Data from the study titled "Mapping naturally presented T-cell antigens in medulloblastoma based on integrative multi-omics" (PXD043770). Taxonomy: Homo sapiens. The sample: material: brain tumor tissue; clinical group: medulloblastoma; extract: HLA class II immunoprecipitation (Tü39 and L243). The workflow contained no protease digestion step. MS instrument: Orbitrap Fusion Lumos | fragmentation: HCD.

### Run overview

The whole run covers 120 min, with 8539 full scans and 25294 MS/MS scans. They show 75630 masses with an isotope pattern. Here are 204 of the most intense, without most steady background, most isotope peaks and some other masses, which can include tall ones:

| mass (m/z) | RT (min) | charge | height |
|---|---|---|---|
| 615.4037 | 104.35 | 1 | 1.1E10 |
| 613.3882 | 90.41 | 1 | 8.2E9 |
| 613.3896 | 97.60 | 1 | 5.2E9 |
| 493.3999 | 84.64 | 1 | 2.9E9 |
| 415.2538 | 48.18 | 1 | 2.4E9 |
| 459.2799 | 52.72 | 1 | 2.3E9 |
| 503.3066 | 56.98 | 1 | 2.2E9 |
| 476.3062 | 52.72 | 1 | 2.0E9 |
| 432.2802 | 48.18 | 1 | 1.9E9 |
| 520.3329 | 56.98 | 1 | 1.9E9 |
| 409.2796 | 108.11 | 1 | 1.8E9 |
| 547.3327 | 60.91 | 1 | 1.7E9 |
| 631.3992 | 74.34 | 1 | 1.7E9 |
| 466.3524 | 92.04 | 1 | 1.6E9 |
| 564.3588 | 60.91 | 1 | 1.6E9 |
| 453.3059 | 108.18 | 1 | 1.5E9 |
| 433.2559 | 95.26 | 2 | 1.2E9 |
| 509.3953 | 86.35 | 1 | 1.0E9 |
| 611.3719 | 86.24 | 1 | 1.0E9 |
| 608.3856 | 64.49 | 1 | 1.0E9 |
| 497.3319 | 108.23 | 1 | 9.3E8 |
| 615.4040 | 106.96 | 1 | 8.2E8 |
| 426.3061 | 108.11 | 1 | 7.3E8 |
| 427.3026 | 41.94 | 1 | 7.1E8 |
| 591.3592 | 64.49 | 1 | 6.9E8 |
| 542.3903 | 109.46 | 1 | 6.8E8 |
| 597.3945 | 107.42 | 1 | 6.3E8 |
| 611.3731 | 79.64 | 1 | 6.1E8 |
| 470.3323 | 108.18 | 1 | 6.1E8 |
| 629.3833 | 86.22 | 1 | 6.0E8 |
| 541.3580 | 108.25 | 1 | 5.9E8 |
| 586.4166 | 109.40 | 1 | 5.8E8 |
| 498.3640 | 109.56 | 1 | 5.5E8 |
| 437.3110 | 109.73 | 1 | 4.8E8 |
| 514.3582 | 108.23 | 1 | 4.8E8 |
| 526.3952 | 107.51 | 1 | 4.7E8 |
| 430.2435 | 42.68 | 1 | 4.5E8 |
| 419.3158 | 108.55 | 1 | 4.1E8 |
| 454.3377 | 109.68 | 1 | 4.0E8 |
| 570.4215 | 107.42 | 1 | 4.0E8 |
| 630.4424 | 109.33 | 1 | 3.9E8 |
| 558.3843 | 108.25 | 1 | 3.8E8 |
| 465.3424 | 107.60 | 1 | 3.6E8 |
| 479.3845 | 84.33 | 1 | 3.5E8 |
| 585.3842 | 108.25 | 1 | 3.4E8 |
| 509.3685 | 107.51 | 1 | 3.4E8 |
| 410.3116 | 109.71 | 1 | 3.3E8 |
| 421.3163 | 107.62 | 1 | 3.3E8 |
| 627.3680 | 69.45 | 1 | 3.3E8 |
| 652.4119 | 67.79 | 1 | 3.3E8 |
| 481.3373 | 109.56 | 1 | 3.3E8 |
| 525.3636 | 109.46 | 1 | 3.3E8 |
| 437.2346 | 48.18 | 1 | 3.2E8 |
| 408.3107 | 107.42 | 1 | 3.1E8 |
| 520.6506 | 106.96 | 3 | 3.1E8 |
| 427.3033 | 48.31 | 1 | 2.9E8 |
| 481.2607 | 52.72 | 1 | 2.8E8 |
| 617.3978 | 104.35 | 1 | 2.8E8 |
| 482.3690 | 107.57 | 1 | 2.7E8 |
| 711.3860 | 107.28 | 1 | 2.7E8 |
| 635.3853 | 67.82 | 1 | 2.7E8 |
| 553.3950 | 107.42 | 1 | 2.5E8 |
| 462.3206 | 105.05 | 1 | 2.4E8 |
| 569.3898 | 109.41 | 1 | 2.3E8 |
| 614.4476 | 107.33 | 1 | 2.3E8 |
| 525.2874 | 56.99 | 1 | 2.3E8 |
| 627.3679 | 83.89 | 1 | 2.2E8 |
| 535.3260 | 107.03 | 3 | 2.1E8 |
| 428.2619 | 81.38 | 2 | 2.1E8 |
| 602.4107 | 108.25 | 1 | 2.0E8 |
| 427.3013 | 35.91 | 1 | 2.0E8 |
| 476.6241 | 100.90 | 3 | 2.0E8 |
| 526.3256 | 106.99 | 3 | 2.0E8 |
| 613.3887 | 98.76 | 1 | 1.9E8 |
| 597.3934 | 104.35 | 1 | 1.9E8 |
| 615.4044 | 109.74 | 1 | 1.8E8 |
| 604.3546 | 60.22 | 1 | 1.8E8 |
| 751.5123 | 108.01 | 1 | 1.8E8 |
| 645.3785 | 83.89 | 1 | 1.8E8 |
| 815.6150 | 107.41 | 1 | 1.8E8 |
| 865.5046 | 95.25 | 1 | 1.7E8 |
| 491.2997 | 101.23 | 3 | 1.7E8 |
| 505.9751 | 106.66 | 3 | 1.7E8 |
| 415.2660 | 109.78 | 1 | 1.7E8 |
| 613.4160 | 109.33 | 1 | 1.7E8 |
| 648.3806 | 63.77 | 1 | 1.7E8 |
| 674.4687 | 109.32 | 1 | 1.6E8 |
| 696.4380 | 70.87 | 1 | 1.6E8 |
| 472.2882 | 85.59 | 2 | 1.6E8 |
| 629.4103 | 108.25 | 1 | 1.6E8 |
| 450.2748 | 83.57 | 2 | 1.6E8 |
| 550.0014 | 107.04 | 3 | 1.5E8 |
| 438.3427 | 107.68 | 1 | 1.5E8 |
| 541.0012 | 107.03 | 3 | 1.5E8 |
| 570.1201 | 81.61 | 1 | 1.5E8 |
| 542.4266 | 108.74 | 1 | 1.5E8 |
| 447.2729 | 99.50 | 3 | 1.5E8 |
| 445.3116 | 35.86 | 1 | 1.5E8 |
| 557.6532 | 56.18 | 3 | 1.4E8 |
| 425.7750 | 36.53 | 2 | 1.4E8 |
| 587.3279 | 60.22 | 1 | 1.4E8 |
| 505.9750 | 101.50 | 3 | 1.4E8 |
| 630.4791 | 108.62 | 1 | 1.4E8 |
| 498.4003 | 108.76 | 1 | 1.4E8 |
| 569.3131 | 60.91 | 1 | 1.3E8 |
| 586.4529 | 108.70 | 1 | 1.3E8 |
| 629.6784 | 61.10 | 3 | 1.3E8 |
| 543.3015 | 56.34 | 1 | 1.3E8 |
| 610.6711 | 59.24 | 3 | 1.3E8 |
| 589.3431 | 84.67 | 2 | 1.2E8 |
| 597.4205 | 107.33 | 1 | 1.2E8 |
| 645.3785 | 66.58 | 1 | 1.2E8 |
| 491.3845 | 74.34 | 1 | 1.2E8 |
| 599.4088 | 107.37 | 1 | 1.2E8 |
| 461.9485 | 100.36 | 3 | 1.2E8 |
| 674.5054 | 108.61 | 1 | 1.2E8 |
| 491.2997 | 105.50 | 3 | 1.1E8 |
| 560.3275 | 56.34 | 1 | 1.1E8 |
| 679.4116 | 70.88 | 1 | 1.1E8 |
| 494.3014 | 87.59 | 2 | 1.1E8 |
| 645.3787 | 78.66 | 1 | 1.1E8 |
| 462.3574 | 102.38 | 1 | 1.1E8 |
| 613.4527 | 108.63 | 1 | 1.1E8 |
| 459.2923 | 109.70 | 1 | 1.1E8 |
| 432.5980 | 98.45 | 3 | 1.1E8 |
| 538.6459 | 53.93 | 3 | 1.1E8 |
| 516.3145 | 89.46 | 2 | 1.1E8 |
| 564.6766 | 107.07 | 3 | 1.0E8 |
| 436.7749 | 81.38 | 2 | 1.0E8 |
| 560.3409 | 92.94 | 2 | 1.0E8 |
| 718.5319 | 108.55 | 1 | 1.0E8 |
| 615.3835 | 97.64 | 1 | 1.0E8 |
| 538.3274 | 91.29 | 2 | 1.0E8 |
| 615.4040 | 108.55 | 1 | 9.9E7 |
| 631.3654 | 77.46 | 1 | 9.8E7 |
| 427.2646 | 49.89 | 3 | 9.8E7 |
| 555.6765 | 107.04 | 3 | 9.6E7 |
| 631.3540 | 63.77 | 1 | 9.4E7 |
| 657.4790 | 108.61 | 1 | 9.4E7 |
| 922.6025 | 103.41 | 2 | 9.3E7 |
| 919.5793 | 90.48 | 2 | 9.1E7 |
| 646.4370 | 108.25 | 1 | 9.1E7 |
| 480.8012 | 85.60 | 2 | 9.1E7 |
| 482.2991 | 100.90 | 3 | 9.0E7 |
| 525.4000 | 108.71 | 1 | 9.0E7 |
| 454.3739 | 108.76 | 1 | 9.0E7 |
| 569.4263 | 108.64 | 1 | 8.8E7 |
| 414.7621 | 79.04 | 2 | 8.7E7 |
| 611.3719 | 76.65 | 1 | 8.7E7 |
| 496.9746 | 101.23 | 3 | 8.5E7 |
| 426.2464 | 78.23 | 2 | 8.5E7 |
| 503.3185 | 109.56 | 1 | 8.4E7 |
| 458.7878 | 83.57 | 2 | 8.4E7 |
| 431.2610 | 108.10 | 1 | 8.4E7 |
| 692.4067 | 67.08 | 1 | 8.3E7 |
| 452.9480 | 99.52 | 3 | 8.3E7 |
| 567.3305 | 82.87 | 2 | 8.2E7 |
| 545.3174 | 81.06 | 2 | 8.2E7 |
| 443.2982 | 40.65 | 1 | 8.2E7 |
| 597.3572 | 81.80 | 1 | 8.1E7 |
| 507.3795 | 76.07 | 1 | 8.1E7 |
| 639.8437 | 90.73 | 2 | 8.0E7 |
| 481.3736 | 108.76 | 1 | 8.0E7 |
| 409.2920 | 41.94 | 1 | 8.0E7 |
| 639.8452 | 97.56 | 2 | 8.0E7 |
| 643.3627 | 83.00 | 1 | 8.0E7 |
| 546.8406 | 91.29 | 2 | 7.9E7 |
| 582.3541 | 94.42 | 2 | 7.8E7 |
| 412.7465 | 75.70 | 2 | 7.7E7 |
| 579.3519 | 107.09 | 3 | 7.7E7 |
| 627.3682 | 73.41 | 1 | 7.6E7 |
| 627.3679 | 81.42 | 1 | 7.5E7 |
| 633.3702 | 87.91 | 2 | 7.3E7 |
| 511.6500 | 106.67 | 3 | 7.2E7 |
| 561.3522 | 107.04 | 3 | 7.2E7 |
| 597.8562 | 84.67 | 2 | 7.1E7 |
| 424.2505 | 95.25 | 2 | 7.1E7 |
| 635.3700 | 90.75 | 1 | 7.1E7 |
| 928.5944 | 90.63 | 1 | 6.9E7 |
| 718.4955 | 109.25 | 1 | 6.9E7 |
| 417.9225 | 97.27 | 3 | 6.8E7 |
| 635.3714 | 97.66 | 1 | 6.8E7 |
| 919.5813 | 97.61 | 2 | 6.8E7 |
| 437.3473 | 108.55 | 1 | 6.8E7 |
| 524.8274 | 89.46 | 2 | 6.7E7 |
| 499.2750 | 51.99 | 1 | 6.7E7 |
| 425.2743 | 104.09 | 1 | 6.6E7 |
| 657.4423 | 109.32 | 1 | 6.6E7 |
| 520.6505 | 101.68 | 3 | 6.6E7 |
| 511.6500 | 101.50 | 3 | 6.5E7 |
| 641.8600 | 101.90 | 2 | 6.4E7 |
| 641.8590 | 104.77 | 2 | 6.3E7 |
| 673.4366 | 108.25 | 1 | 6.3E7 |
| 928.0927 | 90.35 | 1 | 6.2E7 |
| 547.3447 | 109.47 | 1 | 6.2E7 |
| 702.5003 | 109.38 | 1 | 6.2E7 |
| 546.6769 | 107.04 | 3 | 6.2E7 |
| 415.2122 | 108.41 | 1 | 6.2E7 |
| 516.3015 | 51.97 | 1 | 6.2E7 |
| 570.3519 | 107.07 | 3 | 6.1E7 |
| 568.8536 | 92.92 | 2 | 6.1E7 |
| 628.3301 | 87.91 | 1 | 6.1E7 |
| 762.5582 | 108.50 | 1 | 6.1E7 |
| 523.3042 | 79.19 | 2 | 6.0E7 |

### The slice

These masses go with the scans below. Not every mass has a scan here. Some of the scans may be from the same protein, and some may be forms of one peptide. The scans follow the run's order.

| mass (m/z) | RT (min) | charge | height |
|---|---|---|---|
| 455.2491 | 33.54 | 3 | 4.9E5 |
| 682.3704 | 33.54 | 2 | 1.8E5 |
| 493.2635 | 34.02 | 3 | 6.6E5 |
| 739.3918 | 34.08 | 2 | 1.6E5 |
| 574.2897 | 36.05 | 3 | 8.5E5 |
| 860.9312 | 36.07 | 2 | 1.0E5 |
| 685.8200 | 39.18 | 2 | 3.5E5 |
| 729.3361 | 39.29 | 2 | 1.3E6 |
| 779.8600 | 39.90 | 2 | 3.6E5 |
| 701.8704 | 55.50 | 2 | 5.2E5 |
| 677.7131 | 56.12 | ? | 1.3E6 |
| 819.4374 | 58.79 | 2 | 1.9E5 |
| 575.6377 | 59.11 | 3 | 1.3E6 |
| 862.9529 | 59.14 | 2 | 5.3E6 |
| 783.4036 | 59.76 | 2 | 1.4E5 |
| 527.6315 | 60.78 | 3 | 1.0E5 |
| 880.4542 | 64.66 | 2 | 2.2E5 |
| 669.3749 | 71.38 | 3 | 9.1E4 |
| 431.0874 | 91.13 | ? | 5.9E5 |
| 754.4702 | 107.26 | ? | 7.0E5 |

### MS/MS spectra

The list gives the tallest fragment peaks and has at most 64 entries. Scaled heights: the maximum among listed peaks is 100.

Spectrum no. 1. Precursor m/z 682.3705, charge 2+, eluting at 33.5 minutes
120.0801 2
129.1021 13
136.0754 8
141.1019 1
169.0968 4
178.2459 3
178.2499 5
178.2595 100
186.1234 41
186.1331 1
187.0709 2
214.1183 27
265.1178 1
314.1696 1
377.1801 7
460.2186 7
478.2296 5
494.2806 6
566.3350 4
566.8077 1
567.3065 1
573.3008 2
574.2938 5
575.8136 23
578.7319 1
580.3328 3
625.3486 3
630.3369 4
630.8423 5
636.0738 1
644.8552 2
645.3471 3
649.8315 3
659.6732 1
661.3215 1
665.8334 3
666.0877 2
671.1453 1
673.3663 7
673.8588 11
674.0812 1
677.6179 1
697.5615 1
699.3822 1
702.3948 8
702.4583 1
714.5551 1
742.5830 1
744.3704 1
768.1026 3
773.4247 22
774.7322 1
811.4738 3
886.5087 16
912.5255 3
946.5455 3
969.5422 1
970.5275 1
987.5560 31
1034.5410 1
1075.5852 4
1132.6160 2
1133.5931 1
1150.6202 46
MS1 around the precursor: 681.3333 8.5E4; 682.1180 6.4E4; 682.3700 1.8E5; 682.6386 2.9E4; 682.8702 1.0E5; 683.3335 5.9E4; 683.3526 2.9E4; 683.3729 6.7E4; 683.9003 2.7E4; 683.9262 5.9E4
Top candidate: NVYTIAKRNVEG (99%)
Source protein: AP-2 complex subunit beta (AP2B1, P63010)
What each peak is: 136.0754 imm(Y); 186.1234 a2; 187.0709 y2-18; 214.1183 b2; 265.1178 int. YT; 377.1801 b3; 460.2186 b4-18; 478.2296 b4; 494.2806 y9(2+); 566.8077 y10-18(2+); 567.3065 y10-18(2+) M+1; 573.3008 b5-18; 574.2938 y5; 575.8136 y10(2+); 580.3328 b10(2+); 625.3486 y11(2+); 644.8552 b11(2+); 673.3663 prec-18(2+); 673.8588 prec-17(2+); 702.3948 y6; 773.4247 y7; 886.5087 y8; 946.5455 b8; 969.5422 y9-18; 970.5275 y9-17; 987.5560 y9; 1132.6160 y10-18; 1133.5931 y10-17; 1150.6202 y10

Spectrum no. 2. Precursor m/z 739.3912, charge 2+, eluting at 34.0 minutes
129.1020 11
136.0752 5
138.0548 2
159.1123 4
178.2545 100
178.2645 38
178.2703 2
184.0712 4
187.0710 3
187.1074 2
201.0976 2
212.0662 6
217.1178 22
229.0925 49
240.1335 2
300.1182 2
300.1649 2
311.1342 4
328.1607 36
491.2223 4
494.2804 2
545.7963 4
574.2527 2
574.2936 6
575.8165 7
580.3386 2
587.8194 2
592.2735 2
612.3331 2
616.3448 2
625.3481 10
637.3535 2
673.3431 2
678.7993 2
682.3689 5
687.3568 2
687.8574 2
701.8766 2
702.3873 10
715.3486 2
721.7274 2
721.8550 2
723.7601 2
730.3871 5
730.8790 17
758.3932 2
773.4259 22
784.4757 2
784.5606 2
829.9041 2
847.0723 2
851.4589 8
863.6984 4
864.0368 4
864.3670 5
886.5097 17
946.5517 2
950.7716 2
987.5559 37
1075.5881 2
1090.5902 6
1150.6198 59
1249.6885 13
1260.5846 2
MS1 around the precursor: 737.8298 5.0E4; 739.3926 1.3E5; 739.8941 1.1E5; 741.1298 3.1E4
Compared with scan 1, this peptide measures about 114.04 Da heavier. Shared peaks include that scan's y6, y7, y8, y9, y9(2+), y10, y10(2+) and y11(2+). Shifted by that mass, divided by the ion's charge: that scan's b2 to 328.1607 (b3 here), b3 to 491.2223 (b4 here), b4 to 592.2735 (b5 here), b10(2+) to 637.3535 (b11(2+) here), b11(2+) to 701.8766 (b12(2+) here).
Top candidate: NNVYTIAKRNVEG (99%)
Source protein: AP-2 complex subunit beta (AP2B1, P63010)
What each peak is: 136.0752 imm(Y); 187.0710 y2-18; 201.0976 a2; 212.0662 b2-17; 229.0925 b2; 300.1649 a3; 311.1342 b3-17; 328.1607 b3; 491.2223 b4; 494.2804 y9(2+); 574.2936 y5; 575.8165 y10(2+); 587.8194 b10(2+); 592.2735 b5; 616.3448 y11-18(2+); 625.3481 y11(2+); 637.3535 b11(2+); 682.3689 y12(2+); 701.8766 b12(2+); 702.3873 y6; 730.3871 prec-18(2+); 730.8790 prec-17(2+); 773.4259 y7; 886.5097 y8; 987.5559 y9; 1150.6198 y10; 1249.6885 y11

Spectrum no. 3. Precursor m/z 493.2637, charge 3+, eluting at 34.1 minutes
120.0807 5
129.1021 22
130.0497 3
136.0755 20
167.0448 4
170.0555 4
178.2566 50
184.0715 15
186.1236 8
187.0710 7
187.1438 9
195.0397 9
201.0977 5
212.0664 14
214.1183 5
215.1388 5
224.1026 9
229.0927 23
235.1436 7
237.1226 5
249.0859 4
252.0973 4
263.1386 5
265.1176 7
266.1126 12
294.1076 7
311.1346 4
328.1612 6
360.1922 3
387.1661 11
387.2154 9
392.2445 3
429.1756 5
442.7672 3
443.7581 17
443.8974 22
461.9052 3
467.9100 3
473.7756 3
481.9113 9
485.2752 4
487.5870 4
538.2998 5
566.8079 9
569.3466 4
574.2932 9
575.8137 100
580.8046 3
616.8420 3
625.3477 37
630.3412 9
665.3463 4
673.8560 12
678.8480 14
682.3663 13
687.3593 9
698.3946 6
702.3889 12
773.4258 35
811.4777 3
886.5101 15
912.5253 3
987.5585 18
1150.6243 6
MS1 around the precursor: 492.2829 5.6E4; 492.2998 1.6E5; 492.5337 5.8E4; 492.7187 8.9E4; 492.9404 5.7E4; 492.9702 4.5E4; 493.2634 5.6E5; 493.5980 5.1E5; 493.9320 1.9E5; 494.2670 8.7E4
The same neutral mass as scan 2, at another charge and at about the same time. The peaks in common include that scan's y6, y7, y8, y9, y10, y10(2+), y11(2+) and y12(2+).
Top candidate: NNVYTIAKRNVEG (99%)
Source protein: AP-2 complex subunit beta (AP2B1, P63010)
What each peak is: 136.0755 imm(Y); 186.1236 int. NV-28; 187.0710 y2-18; 187.1438 int. TI-28; 201.0977 a2; 212.0664 b2-17; 214.1183 int. NV; 215.1388 int. TI; 229.0927 b2; 235.1436 int. VY-28; 237.1226 int. YT-28; 263.1386 int. VY; 265.1176 int. YT; 311.1346 b3-17; 328.1612 b3; 387.2154 y7(2+); 443.7581 y8(2+); 485.2752 y9-18(2+); 487.5870 prec-17(3+); 566.8079 y10-18(2+); 574.2932 y5; 575.8137 y10(2+); 625.3477 y11(2+); 673.8560 y12-17(2+); 682.3663 y12(2+); 702.3889 y6; 773.4258 y7; 886.5101 y8; 987.5585 y9; 1150.6243 y10

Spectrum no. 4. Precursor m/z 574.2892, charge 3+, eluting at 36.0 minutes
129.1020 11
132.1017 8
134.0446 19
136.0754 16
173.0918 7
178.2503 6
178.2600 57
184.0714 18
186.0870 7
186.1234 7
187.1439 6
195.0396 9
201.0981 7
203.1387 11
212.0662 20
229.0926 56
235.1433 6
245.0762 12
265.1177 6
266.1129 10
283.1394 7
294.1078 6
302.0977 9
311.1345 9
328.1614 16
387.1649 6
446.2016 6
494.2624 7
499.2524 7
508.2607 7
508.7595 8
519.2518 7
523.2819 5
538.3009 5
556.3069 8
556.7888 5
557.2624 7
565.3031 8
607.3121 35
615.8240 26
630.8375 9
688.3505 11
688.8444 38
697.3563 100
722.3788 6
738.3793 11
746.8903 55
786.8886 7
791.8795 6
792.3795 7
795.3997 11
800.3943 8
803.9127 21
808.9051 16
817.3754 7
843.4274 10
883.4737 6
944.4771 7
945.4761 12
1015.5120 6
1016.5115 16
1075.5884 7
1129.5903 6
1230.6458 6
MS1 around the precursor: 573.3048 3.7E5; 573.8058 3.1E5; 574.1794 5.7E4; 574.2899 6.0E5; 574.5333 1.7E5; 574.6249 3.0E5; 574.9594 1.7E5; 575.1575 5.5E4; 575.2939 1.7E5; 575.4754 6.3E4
Against scan 3, the neutral mass is about 243.08 Da heavier. Shared peaks include scan 3's b2 and b3. Shifted by that mass, divided by the ion's charge: scan 3's y5 to 817.3754 (y7 here), y6 to 945.4761 (y8 here), y7 to 1016.5115 (y9 here), y7(2+) to 508.7595 (y9(2+) here), y8 to 1129.5903 (y10 here).
Top candidate: NNVYTIAKRNVEGQD (90%)
Source protein: AP-2 complex subunit beta (AP2B1, P63010)
What each peak is: 134.0446 y1; 136.0754 imm(Y); 186.0870 int. GQ; 201.0981 a2; 212.0662 b2-17; 229.0926 b2; 245.0762 y2-17; 265.1177 int. YT; 302.0977 y3-17; 311.1345 b3-17; 328.1614 b3; 508.7595 y9(2+); 556.7888 y10-17(2+); 565.3031 y10(2+); 607.3121 y11-17(2+); 615.8240 y11(2+); 688.3505 y12-18(2+); 688.8444 y12-17(2+); 697.3563 y12(2+); 738.3793 y13-17(2+); 746.8903 y13(2+); 795.3997 y14-17(2+); 803.9127 y14(2+); 817.3754 y7; 945.4761 y8; 1016.5115 y9; 1129.5903 y10; 1230.6458 y11

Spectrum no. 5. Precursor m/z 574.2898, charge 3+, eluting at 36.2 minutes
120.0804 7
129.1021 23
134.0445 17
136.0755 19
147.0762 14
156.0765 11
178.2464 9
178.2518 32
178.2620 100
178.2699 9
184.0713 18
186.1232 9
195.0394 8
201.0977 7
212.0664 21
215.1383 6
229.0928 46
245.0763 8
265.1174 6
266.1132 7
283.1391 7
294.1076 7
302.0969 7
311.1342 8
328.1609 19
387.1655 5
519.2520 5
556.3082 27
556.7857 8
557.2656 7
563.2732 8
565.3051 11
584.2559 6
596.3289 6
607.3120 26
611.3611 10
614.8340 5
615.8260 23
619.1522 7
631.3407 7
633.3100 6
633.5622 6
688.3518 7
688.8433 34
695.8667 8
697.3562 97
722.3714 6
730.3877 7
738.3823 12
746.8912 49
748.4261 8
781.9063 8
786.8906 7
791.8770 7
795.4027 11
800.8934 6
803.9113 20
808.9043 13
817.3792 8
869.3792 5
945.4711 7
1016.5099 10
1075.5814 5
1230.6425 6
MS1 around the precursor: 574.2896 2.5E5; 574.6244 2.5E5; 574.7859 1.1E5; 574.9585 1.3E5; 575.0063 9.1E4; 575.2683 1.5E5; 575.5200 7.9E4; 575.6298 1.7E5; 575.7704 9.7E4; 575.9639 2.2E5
Same precursor as scan 4 and at about the same time. The peaks in common include that scan's y8, y9, y10(2+), y11, y11(2+), y12(2+), y13(2+) and y14(2+).
Top candidate: NNVYTIAKRNVEGQD (99%)
Source protein: AP-2 complex subunit beta (AP2B1, P63010)
What each peak is: 134.0445 y1; 136.0755 imm(Y); 201.0977 a2; 212.0664 b2-17; 215.1383 int. TI; 229.0928 b2; 245.0763 y2-17; 265.1174 int. YT; 302.0969 y3-17; 311.1342 b3-17; 328.1609 b3; 556.7857 y10-17(2+); 565.3051 y10(2+); 607.3120 y11-17(2+); 615.8260 y11(2+); 688.3518 y12-18(2+); 688.8433 y12-17(2+); 697.3562 y12(2+); 730.3877 b13(2+); 738.3823 y13-17(2+); 746.8912 y13(2+); 795.4027 y14-17(2+); 803.9113 y14(2+); 817.3792 y7; 945.4711 y8; 1016.5099 y9; 1230.6425 y11

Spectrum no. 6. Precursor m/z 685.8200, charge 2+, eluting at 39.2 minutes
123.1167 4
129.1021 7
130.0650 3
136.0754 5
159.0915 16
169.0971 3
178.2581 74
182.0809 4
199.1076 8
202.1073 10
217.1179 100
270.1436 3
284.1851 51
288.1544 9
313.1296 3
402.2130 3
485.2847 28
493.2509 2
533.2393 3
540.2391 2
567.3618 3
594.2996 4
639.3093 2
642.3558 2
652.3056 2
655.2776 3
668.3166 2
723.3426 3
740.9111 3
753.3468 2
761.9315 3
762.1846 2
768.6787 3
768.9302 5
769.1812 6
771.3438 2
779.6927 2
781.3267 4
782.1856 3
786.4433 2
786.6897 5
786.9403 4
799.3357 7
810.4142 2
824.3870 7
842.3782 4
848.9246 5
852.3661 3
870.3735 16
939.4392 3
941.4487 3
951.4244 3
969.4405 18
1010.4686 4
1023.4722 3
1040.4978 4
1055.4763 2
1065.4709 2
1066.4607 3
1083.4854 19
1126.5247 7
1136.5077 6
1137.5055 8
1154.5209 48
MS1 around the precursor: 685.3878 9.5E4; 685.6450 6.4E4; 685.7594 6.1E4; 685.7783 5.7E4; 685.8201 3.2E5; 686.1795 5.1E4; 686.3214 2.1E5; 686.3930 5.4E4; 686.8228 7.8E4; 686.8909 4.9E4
Top candidate: GSWTETHAVNAPT (98%)
Source protein: Receptor-type tyrosine-protein phosphatase kappa (PTPRK, Q15262)
What each peak is: 159.0915 imm(W); 169.0971 int. AP; 199.1076 y2-18; 217.1179 y2; 270.1436 y3-18; 288.1544 y3; 313.1296 b3-18; 533.2393 b10-18(2+); 771.3438 a7; 781.3267 b7-18; 799.3357 b7; 810.4142 y8; 842.3782 a8; 852.3661 b8-18; 870.3735 b8; 941.4487 a9; 951.4244 b9-18; 969.4405 b9; 1023.4722 y10-17; 1040.4978 y10; 1065.4709 b10-18; 1066.4607 b10-17; 1083.4854 b10; 1126.5247 a11; 1136.5077 b11-18; 1137.5055 b11-18 M+1; 1154.5209 b11

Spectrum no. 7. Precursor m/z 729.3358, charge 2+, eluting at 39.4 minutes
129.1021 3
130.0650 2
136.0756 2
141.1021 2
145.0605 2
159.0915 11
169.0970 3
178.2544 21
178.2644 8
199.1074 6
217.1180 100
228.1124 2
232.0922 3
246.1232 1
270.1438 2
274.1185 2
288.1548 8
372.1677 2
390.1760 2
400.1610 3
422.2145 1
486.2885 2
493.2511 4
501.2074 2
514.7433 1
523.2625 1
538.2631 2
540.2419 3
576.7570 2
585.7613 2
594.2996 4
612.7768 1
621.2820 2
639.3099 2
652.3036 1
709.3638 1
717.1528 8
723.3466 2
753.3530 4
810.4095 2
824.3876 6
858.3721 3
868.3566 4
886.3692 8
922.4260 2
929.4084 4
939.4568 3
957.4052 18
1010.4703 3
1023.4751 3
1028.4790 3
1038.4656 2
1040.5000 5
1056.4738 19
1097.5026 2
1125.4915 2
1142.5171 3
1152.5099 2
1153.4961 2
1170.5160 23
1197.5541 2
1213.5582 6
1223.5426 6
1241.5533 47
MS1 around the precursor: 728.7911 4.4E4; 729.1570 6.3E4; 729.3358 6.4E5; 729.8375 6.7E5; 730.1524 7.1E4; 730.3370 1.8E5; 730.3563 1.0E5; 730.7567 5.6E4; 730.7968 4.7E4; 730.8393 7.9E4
Compared with scan 6, this peptide measures about 87.03 Da heavier. The peaks in common include scan 6's y2, y3, y8 and y10. Moved by the same mass: scan 6's b7 to 886.3692 (b8 here), b8 to 957.4052 (b9 here), b9 to 1056.4738 (b10 here), b10 to 1170.5160 (b11 here), b11 to 1241.5533 (b12 here).
Top candidate: SGSWTETHAVNAPT (99%)
Source protein: Receptor-type tyrosine-protein phosphatase kappa (PTPRK, Q15262)
What each peak is: 141.1021 int. AP-28; 145.0605 b2; 159.0915 imm(W); 169.0970 int. AP; 199.1074 y2-18; 217.1180 y2; 232.0922 b3; 246.1232 int. SW-28; 270.1438 y3-18; 274.1185 int. SW; 288.1548 y3; 400.1610 b4-18; 422.2145 int. HAVN; 501.2074 b5-18; 576.7570 b11-18(2+); 585.7613 b11(2+); 621.2820 b12(2+); 709.3638 y7; 810.4095 y8; 858.3721 a8; 868.3566 b8-18; 886.3692 b8; 922.4260 y9-17; 929.4084 a9; 939.4568 y9; 957.4052 b9; 1023.4751 y10-17; 1028.4790 a10; 1038.4656 b10-18; 1040.5000 y10; 1056.4738 b10; 1142.5171 a11; 1152.5099 b11-18; 1153.4961 b11-17; 1170.5160 b11; 1213.5582 a12; 1223.5426 b12-18; 1241.5533 b12

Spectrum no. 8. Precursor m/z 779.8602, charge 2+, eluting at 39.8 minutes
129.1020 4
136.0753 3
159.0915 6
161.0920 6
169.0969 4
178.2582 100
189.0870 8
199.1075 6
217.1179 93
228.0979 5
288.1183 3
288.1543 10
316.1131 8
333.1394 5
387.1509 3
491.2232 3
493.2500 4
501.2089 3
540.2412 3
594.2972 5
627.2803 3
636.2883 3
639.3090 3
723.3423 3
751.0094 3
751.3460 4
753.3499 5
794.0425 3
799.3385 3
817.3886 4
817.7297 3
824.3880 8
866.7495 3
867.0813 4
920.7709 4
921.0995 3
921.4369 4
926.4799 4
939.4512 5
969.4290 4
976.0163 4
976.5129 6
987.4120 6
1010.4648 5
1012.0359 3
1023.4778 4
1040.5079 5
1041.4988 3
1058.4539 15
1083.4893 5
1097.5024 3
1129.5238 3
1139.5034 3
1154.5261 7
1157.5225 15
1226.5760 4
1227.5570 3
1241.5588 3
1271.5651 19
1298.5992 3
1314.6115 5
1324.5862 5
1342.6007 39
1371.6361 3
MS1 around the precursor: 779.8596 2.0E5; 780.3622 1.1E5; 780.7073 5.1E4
Compared with scan 7, the neutral mass is about 101.05 Da heavier. Recurring here: scan 7's y2, y3, y9 and y10. Moved by the same mass: that scan's b3 to 333.1394 (b4 here), b8 to 987.4120 (b9 here), b9 to 1058.4539 (b10 here), b10 to 1157.5225 (b11 here), b11 to 1271.5651 (b12 here).
Top candidate: TSGSWTETHAVNAPT (99%)
Source protein: Receptor-type tyrosine-protein phosphatase kappa (PTPRK, Q15262)
What each peak is: 159.0915 imm(W); 161.0920 a2; 169.0969 int. AP; 189.0870 b2; 199.1075 y2-18; 217.1179 y2; 228.0979 b3-18; 288.1543 y3; 333.1394 b4; 501.2089 b5-18; 627.2803 b12-18(2+); 636.2883 b12(2+); 921.4369 y9-18; 939.4512 y9; 987.4120 b9; 1023.4778 y10-17; 1040.5079 y10; 1058.4539 b10; 1129.5238 a11; 1139.5034 b11-18; 1157.5225 b11; 1226.5760 y11; 1271.5651 b12; 1314.6115 a13; 1324.5862 b13-18; 1342.6007 b13

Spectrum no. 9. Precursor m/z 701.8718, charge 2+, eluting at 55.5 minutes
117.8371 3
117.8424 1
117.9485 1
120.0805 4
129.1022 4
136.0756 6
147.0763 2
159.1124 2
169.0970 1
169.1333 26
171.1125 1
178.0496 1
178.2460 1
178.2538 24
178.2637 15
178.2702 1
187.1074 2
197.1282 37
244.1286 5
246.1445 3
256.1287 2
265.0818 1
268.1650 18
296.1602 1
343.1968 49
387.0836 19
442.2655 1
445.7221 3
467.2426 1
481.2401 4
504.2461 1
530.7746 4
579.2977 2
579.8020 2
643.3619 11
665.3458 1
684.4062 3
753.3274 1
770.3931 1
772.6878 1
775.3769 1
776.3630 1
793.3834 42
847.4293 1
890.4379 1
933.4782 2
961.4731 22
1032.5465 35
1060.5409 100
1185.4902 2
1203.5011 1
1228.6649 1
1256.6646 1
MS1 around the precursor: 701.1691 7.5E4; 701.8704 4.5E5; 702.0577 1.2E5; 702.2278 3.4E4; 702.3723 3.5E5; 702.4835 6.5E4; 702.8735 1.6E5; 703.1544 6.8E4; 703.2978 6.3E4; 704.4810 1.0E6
Top candidate: SSIRSFDPAVPVAG (99%)
Source protein: Receptor-type tyrosine-protein phosphatase kappa (PTPRK, Q15262)
What each peak is: 120.0805 imm(F); 147.0763 y2; 169.0970 int. PA; 169.1333 int. VP-28; 171.1125 int. AV; 197.1282 int. VP; 246.1445 y3; 268.1650 int. PAV; 343.1968 y4; 442.2655 y5; 445.7221 b8(2+); 481.2401 b9(2+); 530.7746 b10(2+); 579.2977 b11(2+); 579.8020 b11(2+) M+1; 775.3769 b7-18; 776.3630 b7-17; 793.3834 b7; 890.4379 b8; 933.4782 a9; 961.4731 b9; 1032.5465 a10; 1060.5409 b10; 1228.6649 y12; 1256.6646 b12

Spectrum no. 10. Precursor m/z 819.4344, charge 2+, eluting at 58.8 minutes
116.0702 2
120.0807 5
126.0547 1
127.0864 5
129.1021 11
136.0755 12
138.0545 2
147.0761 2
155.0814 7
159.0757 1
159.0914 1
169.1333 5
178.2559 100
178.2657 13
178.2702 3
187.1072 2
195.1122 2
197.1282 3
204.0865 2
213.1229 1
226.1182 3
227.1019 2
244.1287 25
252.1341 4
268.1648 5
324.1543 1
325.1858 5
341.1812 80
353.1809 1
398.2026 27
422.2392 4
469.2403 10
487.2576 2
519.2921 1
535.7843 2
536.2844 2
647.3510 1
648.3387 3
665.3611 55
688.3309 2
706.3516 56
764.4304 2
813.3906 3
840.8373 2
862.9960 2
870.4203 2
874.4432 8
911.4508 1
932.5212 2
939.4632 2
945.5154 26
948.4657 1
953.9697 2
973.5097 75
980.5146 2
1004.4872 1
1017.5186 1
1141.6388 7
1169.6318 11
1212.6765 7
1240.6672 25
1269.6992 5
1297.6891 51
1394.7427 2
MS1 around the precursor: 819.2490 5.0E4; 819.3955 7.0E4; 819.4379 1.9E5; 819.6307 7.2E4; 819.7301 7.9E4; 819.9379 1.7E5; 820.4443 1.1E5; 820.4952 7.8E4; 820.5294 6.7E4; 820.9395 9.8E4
Top candidate: SIRSFDPAVPVAGPPQ (99%)
Source protein: Receptor-type tyrosine-protein phosphatase kappa (PTPRK, Q15262)
What each peak is: 120.0807 imm(F); 127.0864 int. GP-28; 147.0761 y1; 155.0814 int. GP; 169.1333 int. VP-28; 195.1122 int. PP; 197.1282 int. VP; 226.1182 y2-18; 227.1019 y2-17; 244.1287 y2; 252.1341 int. GPP; 268.1648 int. PAV; 324.1543 y3-17; 325.1858 int. PVAG; 341.1812 y3; 398.2026 y4; 422.2392 int. PVAGP; 469.2403 y5; 487.2576 b9(2+); 519.2921 int. PVAGPP; 535.7843 b10(2+); 536.2844 b10(2+) M+1; 648.3387 y7-17; 665.3611 y7; 706.3516 b6; 764.4304 y8; 874.4432 b8; 932.5212 y10; 945.5154 a9; 973.5097 b9; 1141.6388 a11; 1169.6318 b11; 1212.6765 a12; 1240.6672 b12; 1269.6992 a13; 1297.6891 b13; 1394.7427 b14

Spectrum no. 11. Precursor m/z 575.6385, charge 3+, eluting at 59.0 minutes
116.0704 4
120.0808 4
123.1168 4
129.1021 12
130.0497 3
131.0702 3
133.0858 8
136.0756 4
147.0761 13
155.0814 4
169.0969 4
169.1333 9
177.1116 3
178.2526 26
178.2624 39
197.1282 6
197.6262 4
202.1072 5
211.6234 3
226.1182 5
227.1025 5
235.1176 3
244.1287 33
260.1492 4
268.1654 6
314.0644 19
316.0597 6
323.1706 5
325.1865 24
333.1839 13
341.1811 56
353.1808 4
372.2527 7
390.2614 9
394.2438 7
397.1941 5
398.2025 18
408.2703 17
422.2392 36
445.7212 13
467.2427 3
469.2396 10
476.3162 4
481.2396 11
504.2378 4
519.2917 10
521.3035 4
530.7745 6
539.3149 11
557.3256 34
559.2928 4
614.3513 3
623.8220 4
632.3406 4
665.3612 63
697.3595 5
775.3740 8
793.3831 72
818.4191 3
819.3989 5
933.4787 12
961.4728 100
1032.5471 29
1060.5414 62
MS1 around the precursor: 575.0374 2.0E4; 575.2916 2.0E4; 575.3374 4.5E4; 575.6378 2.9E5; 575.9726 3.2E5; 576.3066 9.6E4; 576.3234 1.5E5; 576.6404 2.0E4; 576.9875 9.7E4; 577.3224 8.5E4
Relative to scan 10, this peptide measures about 87.04 Da heavier. Shared peaks include scan 10's y1, y2, y3, y4, y5 and y7. Shifted by that mass, divided by the ion's charge: scan 10's b6 to 793.3831 (b7 here), b8 to 961.4728 (b9 here), b9 to 1060.5414 (b10 here), b9(2+) to 530.7745 (b10(2+) here).
Top candidate: SSIRSFDPAVPVAGPPQ (99%)
Source protein: Receptor-type tyrosine-protein phosphatase kappa (PTPRK, Q15262)
What each peak is: 120.0808 imm(F); 130.0497 y1-17; 147.0761 y1; 155.0814 int. GP; 169.0969 int. PA; 169.1333 int. VP-28; 197.1282 int. VP; 226.1182 y2-18; 227.1025 y2-17; 244.1287 y2; 268.1654 int. PAV; 323.1706 y3-18; 325.1865 int. PVAG; 341.1811 y3; 397.1941 b7(2+); 398.2025 y4; 422.2392 int. PVAGP; 445.7212 b8(2+); 469.2396 y5; 481.2396 b9(2+); 519.2917 int. PVAGPP; 530.7745 b10(2+); 665.3612 y7; 775.3740 b7-18; 793.3831 b7; 933.4787 a9; 961.4728 b9; 1032.5471 a10; 1060.5414 b10

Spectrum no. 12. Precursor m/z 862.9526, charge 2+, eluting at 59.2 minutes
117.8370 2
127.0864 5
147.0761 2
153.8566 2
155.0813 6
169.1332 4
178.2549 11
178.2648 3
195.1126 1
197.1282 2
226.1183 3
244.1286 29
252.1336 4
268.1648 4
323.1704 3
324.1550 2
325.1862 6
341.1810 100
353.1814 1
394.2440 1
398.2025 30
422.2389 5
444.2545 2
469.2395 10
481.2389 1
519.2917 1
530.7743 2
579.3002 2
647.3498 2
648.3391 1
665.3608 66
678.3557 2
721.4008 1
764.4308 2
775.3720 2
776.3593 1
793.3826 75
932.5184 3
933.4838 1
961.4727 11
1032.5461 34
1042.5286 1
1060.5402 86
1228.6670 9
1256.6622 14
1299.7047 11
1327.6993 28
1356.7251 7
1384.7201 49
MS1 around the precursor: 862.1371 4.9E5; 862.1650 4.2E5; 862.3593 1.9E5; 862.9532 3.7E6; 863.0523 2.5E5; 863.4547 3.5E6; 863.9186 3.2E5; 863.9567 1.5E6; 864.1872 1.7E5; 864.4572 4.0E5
The same neutral mass as scan 11, in a different charge state and at about the same time. The peaks in common include scan 11's b10, b10(2+), y1, y2, y3, y4, y5 and y7.
Top candidate: SSIRSFDPAVPVAGPPQ (99%)
Source protein: Receptor-type tyrosine-protein phosphatase kappa (PTPRK, Q15262)
What each peak is: 127.0864 int. GP-28; 147.0761 y1; 155.0813 int. GP; 169.1332 int. VP-28; 195.1126 int. PP; 197.1282 int. VP; 226.1183 y2-18; 244.1286 y2; 252.1336 int. GPP; 268.1648 int. PAV; 323.1704 y3-18; 324.1550 y3-17; 325.1862 int. PVAG; 341.1810 y3; 398.2025 y4; 422.2389 int. PVAGP; 444.2545 b4; 469.2395 y5; 481.2389 b9(2+); 519.2917 int. PVAGPP; 530.7743 b10(2+); 579.3002 b11(2+); 648.3391 y7-17; 665.3608 y7; 678.3557 b6; 764.4308 y8; 775.3720 b7-18; 776.3593 b7-17; 793.3826 b7; 932.5184 y10; 933.4838 a9; 961.4727 b9; 1032.5461 a10; 1042.5286 b10-18; 1060.5402 b10; 1228.6670 a12; 1256.6622 b12; 1299.7047 a13; 1327.6993 b13; 1356.7251 a14; 1384.7201 b14

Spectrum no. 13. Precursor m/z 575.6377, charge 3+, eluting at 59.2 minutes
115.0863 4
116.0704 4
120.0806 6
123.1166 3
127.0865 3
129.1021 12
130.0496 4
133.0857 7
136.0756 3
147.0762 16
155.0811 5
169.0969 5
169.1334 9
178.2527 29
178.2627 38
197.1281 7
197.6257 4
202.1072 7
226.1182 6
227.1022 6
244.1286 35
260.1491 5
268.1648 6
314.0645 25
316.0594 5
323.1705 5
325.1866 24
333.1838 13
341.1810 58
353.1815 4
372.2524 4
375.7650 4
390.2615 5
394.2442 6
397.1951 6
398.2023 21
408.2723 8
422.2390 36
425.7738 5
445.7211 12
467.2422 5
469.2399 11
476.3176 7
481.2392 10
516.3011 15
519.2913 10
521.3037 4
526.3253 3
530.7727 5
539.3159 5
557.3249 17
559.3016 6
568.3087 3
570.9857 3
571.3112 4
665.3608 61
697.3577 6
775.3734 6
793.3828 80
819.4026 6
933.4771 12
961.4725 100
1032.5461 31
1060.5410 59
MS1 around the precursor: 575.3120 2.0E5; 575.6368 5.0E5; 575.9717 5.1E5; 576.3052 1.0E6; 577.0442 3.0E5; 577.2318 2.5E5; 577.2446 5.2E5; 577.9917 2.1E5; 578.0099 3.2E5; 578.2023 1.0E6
The same neutral mass as scan 12, in a different charge state and at about the same time. Shared peaks include scan 12's b10, b10(2+), y1, y2, y3, y4, y5 and y7.
Top candidate: SSIRSFDPAVPVAGPPQ (99%)
Source protein: Receptor-type tyrosine-protein phosphatase kappa (PTPRK, Q15262)
What each peak is: 120.0806 imm(F); 127.0865 int. GP-28; 130.0496 y1-17; 147.0762 y1; 155.0811 int. GP; 169.0969 int. PA; 169.1334 int. VP-28; 197.1281 int. VP; 226.1182 y2-18; 227.1022 y2-17; 244.1286 y2; 268.1648 int. PAV; 323.1705 y3-18; 325.1866 int. PVAG; 341.1810 y3; 397.1951 b7(2+); 398.2023 y4; 422.2390 int. PVAGP; 445.7211 b8(2+); 469.2399 y5; 481.2392 b9(2+); 519.2913 int. PVAGPP; 530.7727 b10(2+); 568.3087 y6; 665.3608 y7; 775.3734 b7-18; 793.3828 b7; 933.4771 a9; 961.4725 b9; 1032.5461 a10; 1060.5410 b10

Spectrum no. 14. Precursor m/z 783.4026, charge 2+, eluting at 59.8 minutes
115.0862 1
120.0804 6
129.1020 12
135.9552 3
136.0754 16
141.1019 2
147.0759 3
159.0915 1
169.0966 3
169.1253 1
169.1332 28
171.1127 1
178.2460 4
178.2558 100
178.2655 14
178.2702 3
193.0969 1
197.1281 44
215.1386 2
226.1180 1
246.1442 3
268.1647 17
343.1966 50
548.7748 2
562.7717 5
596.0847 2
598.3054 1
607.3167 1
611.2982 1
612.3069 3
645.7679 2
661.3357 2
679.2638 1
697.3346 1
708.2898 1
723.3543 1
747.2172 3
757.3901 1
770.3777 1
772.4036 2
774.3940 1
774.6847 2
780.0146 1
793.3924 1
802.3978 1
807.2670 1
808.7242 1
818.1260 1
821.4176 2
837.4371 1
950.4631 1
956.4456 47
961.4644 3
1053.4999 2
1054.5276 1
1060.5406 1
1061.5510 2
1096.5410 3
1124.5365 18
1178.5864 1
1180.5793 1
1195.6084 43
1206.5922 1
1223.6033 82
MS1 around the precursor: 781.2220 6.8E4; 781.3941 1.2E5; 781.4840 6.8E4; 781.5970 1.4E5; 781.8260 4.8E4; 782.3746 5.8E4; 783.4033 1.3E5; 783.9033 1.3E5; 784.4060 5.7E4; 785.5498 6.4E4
Relative to scan 9, the neutral mass is about 163.06 Da heavier. Shared peaks include that scan's y2, y3 and y4. Moved by the same mass, divided by the ion's charge: that scan's b7 to 956.4456 (b8 here), b8 to 1053.4999 (b9 here), b9 to 1124.5365 (b10 here), b9(2+) to 562.7717 (b10(2+) here), b10 to 1223.6033 (b11 here).
Top candidate: YSSIRSFDPAVPVAG (99%)
Source protein: Receptor-type tyrosine-protein phosphatase kappa (PTPRK, Q15262)
What each peak is: 120.0804 imm(F); 136.0754 imm(Y); 141.1019 int. PA-28; 147.0759 y2; 169.0966 int. PA; 169.1332 int. VP-28; 171.1127 int. AV; 197.1281 int. VP; 246.1442 y3; 268.1647 int. PAV; 343.1966 y4; 562.7717 b10(2+); 607.3167 b5; 612.3069 b11(2+); 774.3940 prec-18(2+); 956.4456 b8; 1053.4999 b9; 1096.5410 a10; 1124.5365 b10; 1195.6084 a11; 1223.6033 b11

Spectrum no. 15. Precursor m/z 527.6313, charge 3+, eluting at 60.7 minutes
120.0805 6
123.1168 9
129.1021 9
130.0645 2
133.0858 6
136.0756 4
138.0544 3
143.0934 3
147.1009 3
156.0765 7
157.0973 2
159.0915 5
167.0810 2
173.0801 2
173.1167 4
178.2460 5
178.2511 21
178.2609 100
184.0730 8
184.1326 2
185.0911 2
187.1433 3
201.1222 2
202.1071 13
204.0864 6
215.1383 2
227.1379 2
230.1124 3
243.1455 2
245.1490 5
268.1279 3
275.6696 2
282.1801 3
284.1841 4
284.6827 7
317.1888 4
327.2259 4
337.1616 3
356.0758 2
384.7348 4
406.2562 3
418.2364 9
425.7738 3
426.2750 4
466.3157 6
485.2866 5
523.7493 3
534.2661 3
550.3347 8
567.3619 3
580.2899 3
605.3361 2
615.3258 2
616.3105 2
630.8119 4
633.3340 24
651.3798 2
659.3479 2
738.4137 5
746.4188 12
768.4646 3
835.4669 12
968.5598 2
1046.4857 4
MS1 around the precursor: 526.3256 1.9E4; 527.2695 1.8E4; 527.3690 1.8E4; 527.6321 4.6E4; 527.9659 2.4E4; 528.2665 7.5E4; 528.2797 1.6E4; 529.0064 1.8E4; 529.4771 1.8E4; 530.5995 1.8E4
Top candidate: KNSFGVIPSTPLAIH (99%)
Source protein: AP-2 complex subunit beta (AP2B1, P63010)
What each peak is: 120.0805 imm(F); 156.0765 y1; 243.1455 b2; 275.6696 y5(2+); 282.1801 int. PLA; 317.1888 y6-18(2+); 418.2364 y8(2+); 534.2661 b5; 550.3347 y5; 605.3361 a6; 615.3258 b6-18; 616.3105 b6-17; 633.3340 b6; 651.3798 y6; 738.4137 y7; 746.4188 b7; 835.4669 y8

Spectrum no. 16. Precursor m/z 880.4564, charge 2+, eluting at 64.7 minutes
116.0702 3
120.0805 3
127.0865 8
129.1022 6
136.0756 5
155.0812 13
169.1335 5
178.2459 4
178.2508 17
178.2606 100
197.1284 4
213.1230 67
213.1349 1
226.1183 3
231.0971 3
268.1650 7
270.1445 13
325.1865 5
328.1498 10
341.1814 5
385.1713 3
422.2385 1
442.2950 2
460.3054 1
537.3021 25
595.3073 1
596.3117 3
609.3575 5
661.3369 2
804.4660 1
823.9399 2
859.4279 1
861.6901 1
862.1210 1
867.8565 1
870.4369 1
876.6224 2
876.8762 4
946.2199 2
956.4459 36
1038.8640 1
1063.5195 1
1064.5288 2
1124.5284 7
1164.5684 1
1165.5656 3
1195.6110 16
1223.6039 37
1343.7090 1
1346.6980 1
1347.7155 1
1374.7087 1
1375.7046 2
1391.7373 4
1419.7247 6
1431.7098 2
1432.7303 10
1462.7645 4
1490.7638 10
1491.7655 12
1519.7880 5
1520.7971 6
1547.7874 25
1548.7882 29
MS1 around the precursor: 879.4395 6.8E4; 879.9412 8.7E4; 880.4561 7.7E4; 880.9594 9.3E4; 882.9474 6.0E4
Against scan 14, the neutral mass is about 194.11 Da heavier. Recurring here: that scan's b8, b10 and b11. Shifted by that mass: that scan's y2 to 341.1814 (y4 here), y4 to 537.3021 (y6 here).
Top candidate: YSSIRSFDPAVPVAGPP (90%)
Source protein: Receptor-type tyrosine-protein phosphatase kappa (PTPRK, Q15262)
What each peak is: 116.0702 y1; 120.0805 imm(F); 127.0865 int. GP-28; 136.0756 imm(Y); 155.0812 int. GP; 169.1335 int. VP-28; 197.1284 int. VP; 213.1230 y2; 226.1183 int. AGP; 268.1650 int. PAV; 270.1445 y3; 325.1865 int. PVAG; 341.1814 y4; 422.2385 int. PVAGP; 537.3021 y6; 804.4660 y9; 956.4459 b8; 1124.5284 b10; 1195.6110 a11; 1223.6039 b11; 1391.7373 a13; 1419.7247 b13; 1462.7645 a14; 1490.7638 b14; 1491.7655 b14 M+1; 1519.7880 a15; 1520.7971 a15 M+1; 1547.7874 b15; 1548.7882 b15 M+1

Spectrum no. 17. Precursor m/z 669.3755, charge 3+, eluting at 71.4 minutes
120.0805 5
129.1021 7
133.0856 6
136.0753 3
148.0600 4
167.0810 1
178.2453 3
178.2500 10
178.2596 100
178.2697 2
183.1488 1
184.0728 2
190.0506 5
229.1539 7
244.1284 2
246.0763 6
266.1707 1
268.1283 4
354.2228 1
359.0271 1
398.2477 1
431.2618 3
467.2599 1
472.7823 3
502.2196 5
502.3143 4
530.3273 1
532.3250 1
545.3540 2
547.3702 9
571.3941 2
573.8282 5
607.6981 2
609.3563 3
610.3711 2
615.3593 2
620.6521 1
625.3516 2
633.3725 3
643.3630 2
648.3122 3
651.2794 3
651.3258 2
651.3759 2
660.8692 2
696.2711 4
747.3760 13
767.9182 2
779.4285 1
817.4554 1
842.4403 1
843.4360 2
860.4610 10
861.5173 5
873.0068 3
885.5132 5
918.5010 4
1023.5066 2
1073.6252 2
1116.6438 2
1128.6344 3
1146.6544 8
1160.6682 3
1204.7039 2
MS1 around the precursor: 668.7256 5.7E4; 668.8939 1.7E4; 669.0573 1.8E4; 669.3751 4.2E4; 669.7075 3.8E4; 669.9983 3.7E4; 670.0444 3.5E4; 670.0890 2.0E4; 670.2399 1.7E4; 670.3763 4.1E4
Top candidate: NKNSFGVIPSTPLAIHTPL (90%)
Source protein: AP-2 complex subunit beta (AP2B1, P63010)
What each peak is: 120.0805 imm(F); 229.1539 y2; 431.2618 y8(2+); 467.2599 y4; 472.7823 y9-18(2+); 532.3250 int. PLAIH; 573.8282 y11(2+); 633.3725 y6-18; 648.3122 b6; 651.3759 y6; 747.3760 b7; 843.4360 b8-17; 860.4610 b8; 861.5173 y8; 1128.6344 y11-18; 1146.6544 y11

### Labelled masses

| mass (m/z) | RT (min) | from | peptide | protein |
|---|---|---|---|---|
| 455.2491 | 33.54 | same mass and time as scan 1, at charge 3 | NVYTIAKRNVEG | AP2B1 |
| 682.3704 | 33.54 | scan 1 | NVYTIAKRNVEG | AP2B1 |
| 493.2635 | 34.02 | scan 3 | NNVYTIAKRNVEG | AP2B1 |
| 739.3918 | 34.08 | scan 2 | NNVYTIAKRNVEG | AP2B1 |
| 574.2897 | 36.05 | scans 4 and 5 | NNVYTIAKRNVEGQD | AP2B1 |
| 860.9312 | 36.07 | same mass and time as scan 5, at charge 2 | NNVYTIAKRNVEGQD | AP2B1 |
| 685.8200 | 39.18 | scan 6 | GSWTETHAVNAPT | PTPRK |
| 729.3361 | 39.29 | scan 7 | SGSWTETHAVNAPT | PTPRK |
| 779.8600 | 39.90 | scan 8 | TSGSWTETHAVNAPT | PTPRK |
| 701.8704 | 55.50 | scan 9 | SSIRSFDPAVPVAG | PTPRK |
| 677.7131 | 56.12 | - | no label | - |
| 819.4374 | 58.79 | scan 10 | SIRSFDPAVPVAGPPQ | PTPRK |
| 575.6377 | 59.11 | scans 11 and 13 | SSIRSFDPAVPVAGPPQ | PTPRK |
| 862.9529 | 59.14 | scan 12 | SSIRSFDPAVPVAGPPQ | PTPRK |
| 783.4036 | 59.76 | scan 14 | YSSIRSFDPAVPVAG | PTPRK |
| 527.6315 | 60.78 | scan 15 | KNSFGVIPSTPLAIH | AP2B1 |
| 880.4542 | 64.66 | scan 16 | YSSIRSFDPAVPVAGPP | PTPRK |
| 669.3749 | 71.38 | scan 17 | NKNSFGVIPSTPLAIHTPL | AP2B1 |
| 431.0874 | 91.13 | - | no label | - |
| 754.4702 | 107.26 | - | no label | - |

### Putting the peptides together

- Scans 1, 2, 3, 4, 5, 15 and 17: 5 peptides of AP-2 complex subunit beta (AP2B1, P63010). These scans cover residues 758-776 and 871-885 of its 937 residues.
- Scans 6, 7, 8, 9, 10, 11, 12, 13, 14 and 16: 8 peptides of Receptor-type tyrosine-protein phosphatase kappa (PTPRK, Q15262). These scans cover residues 333-347 and 528-545 of its 1439 residues.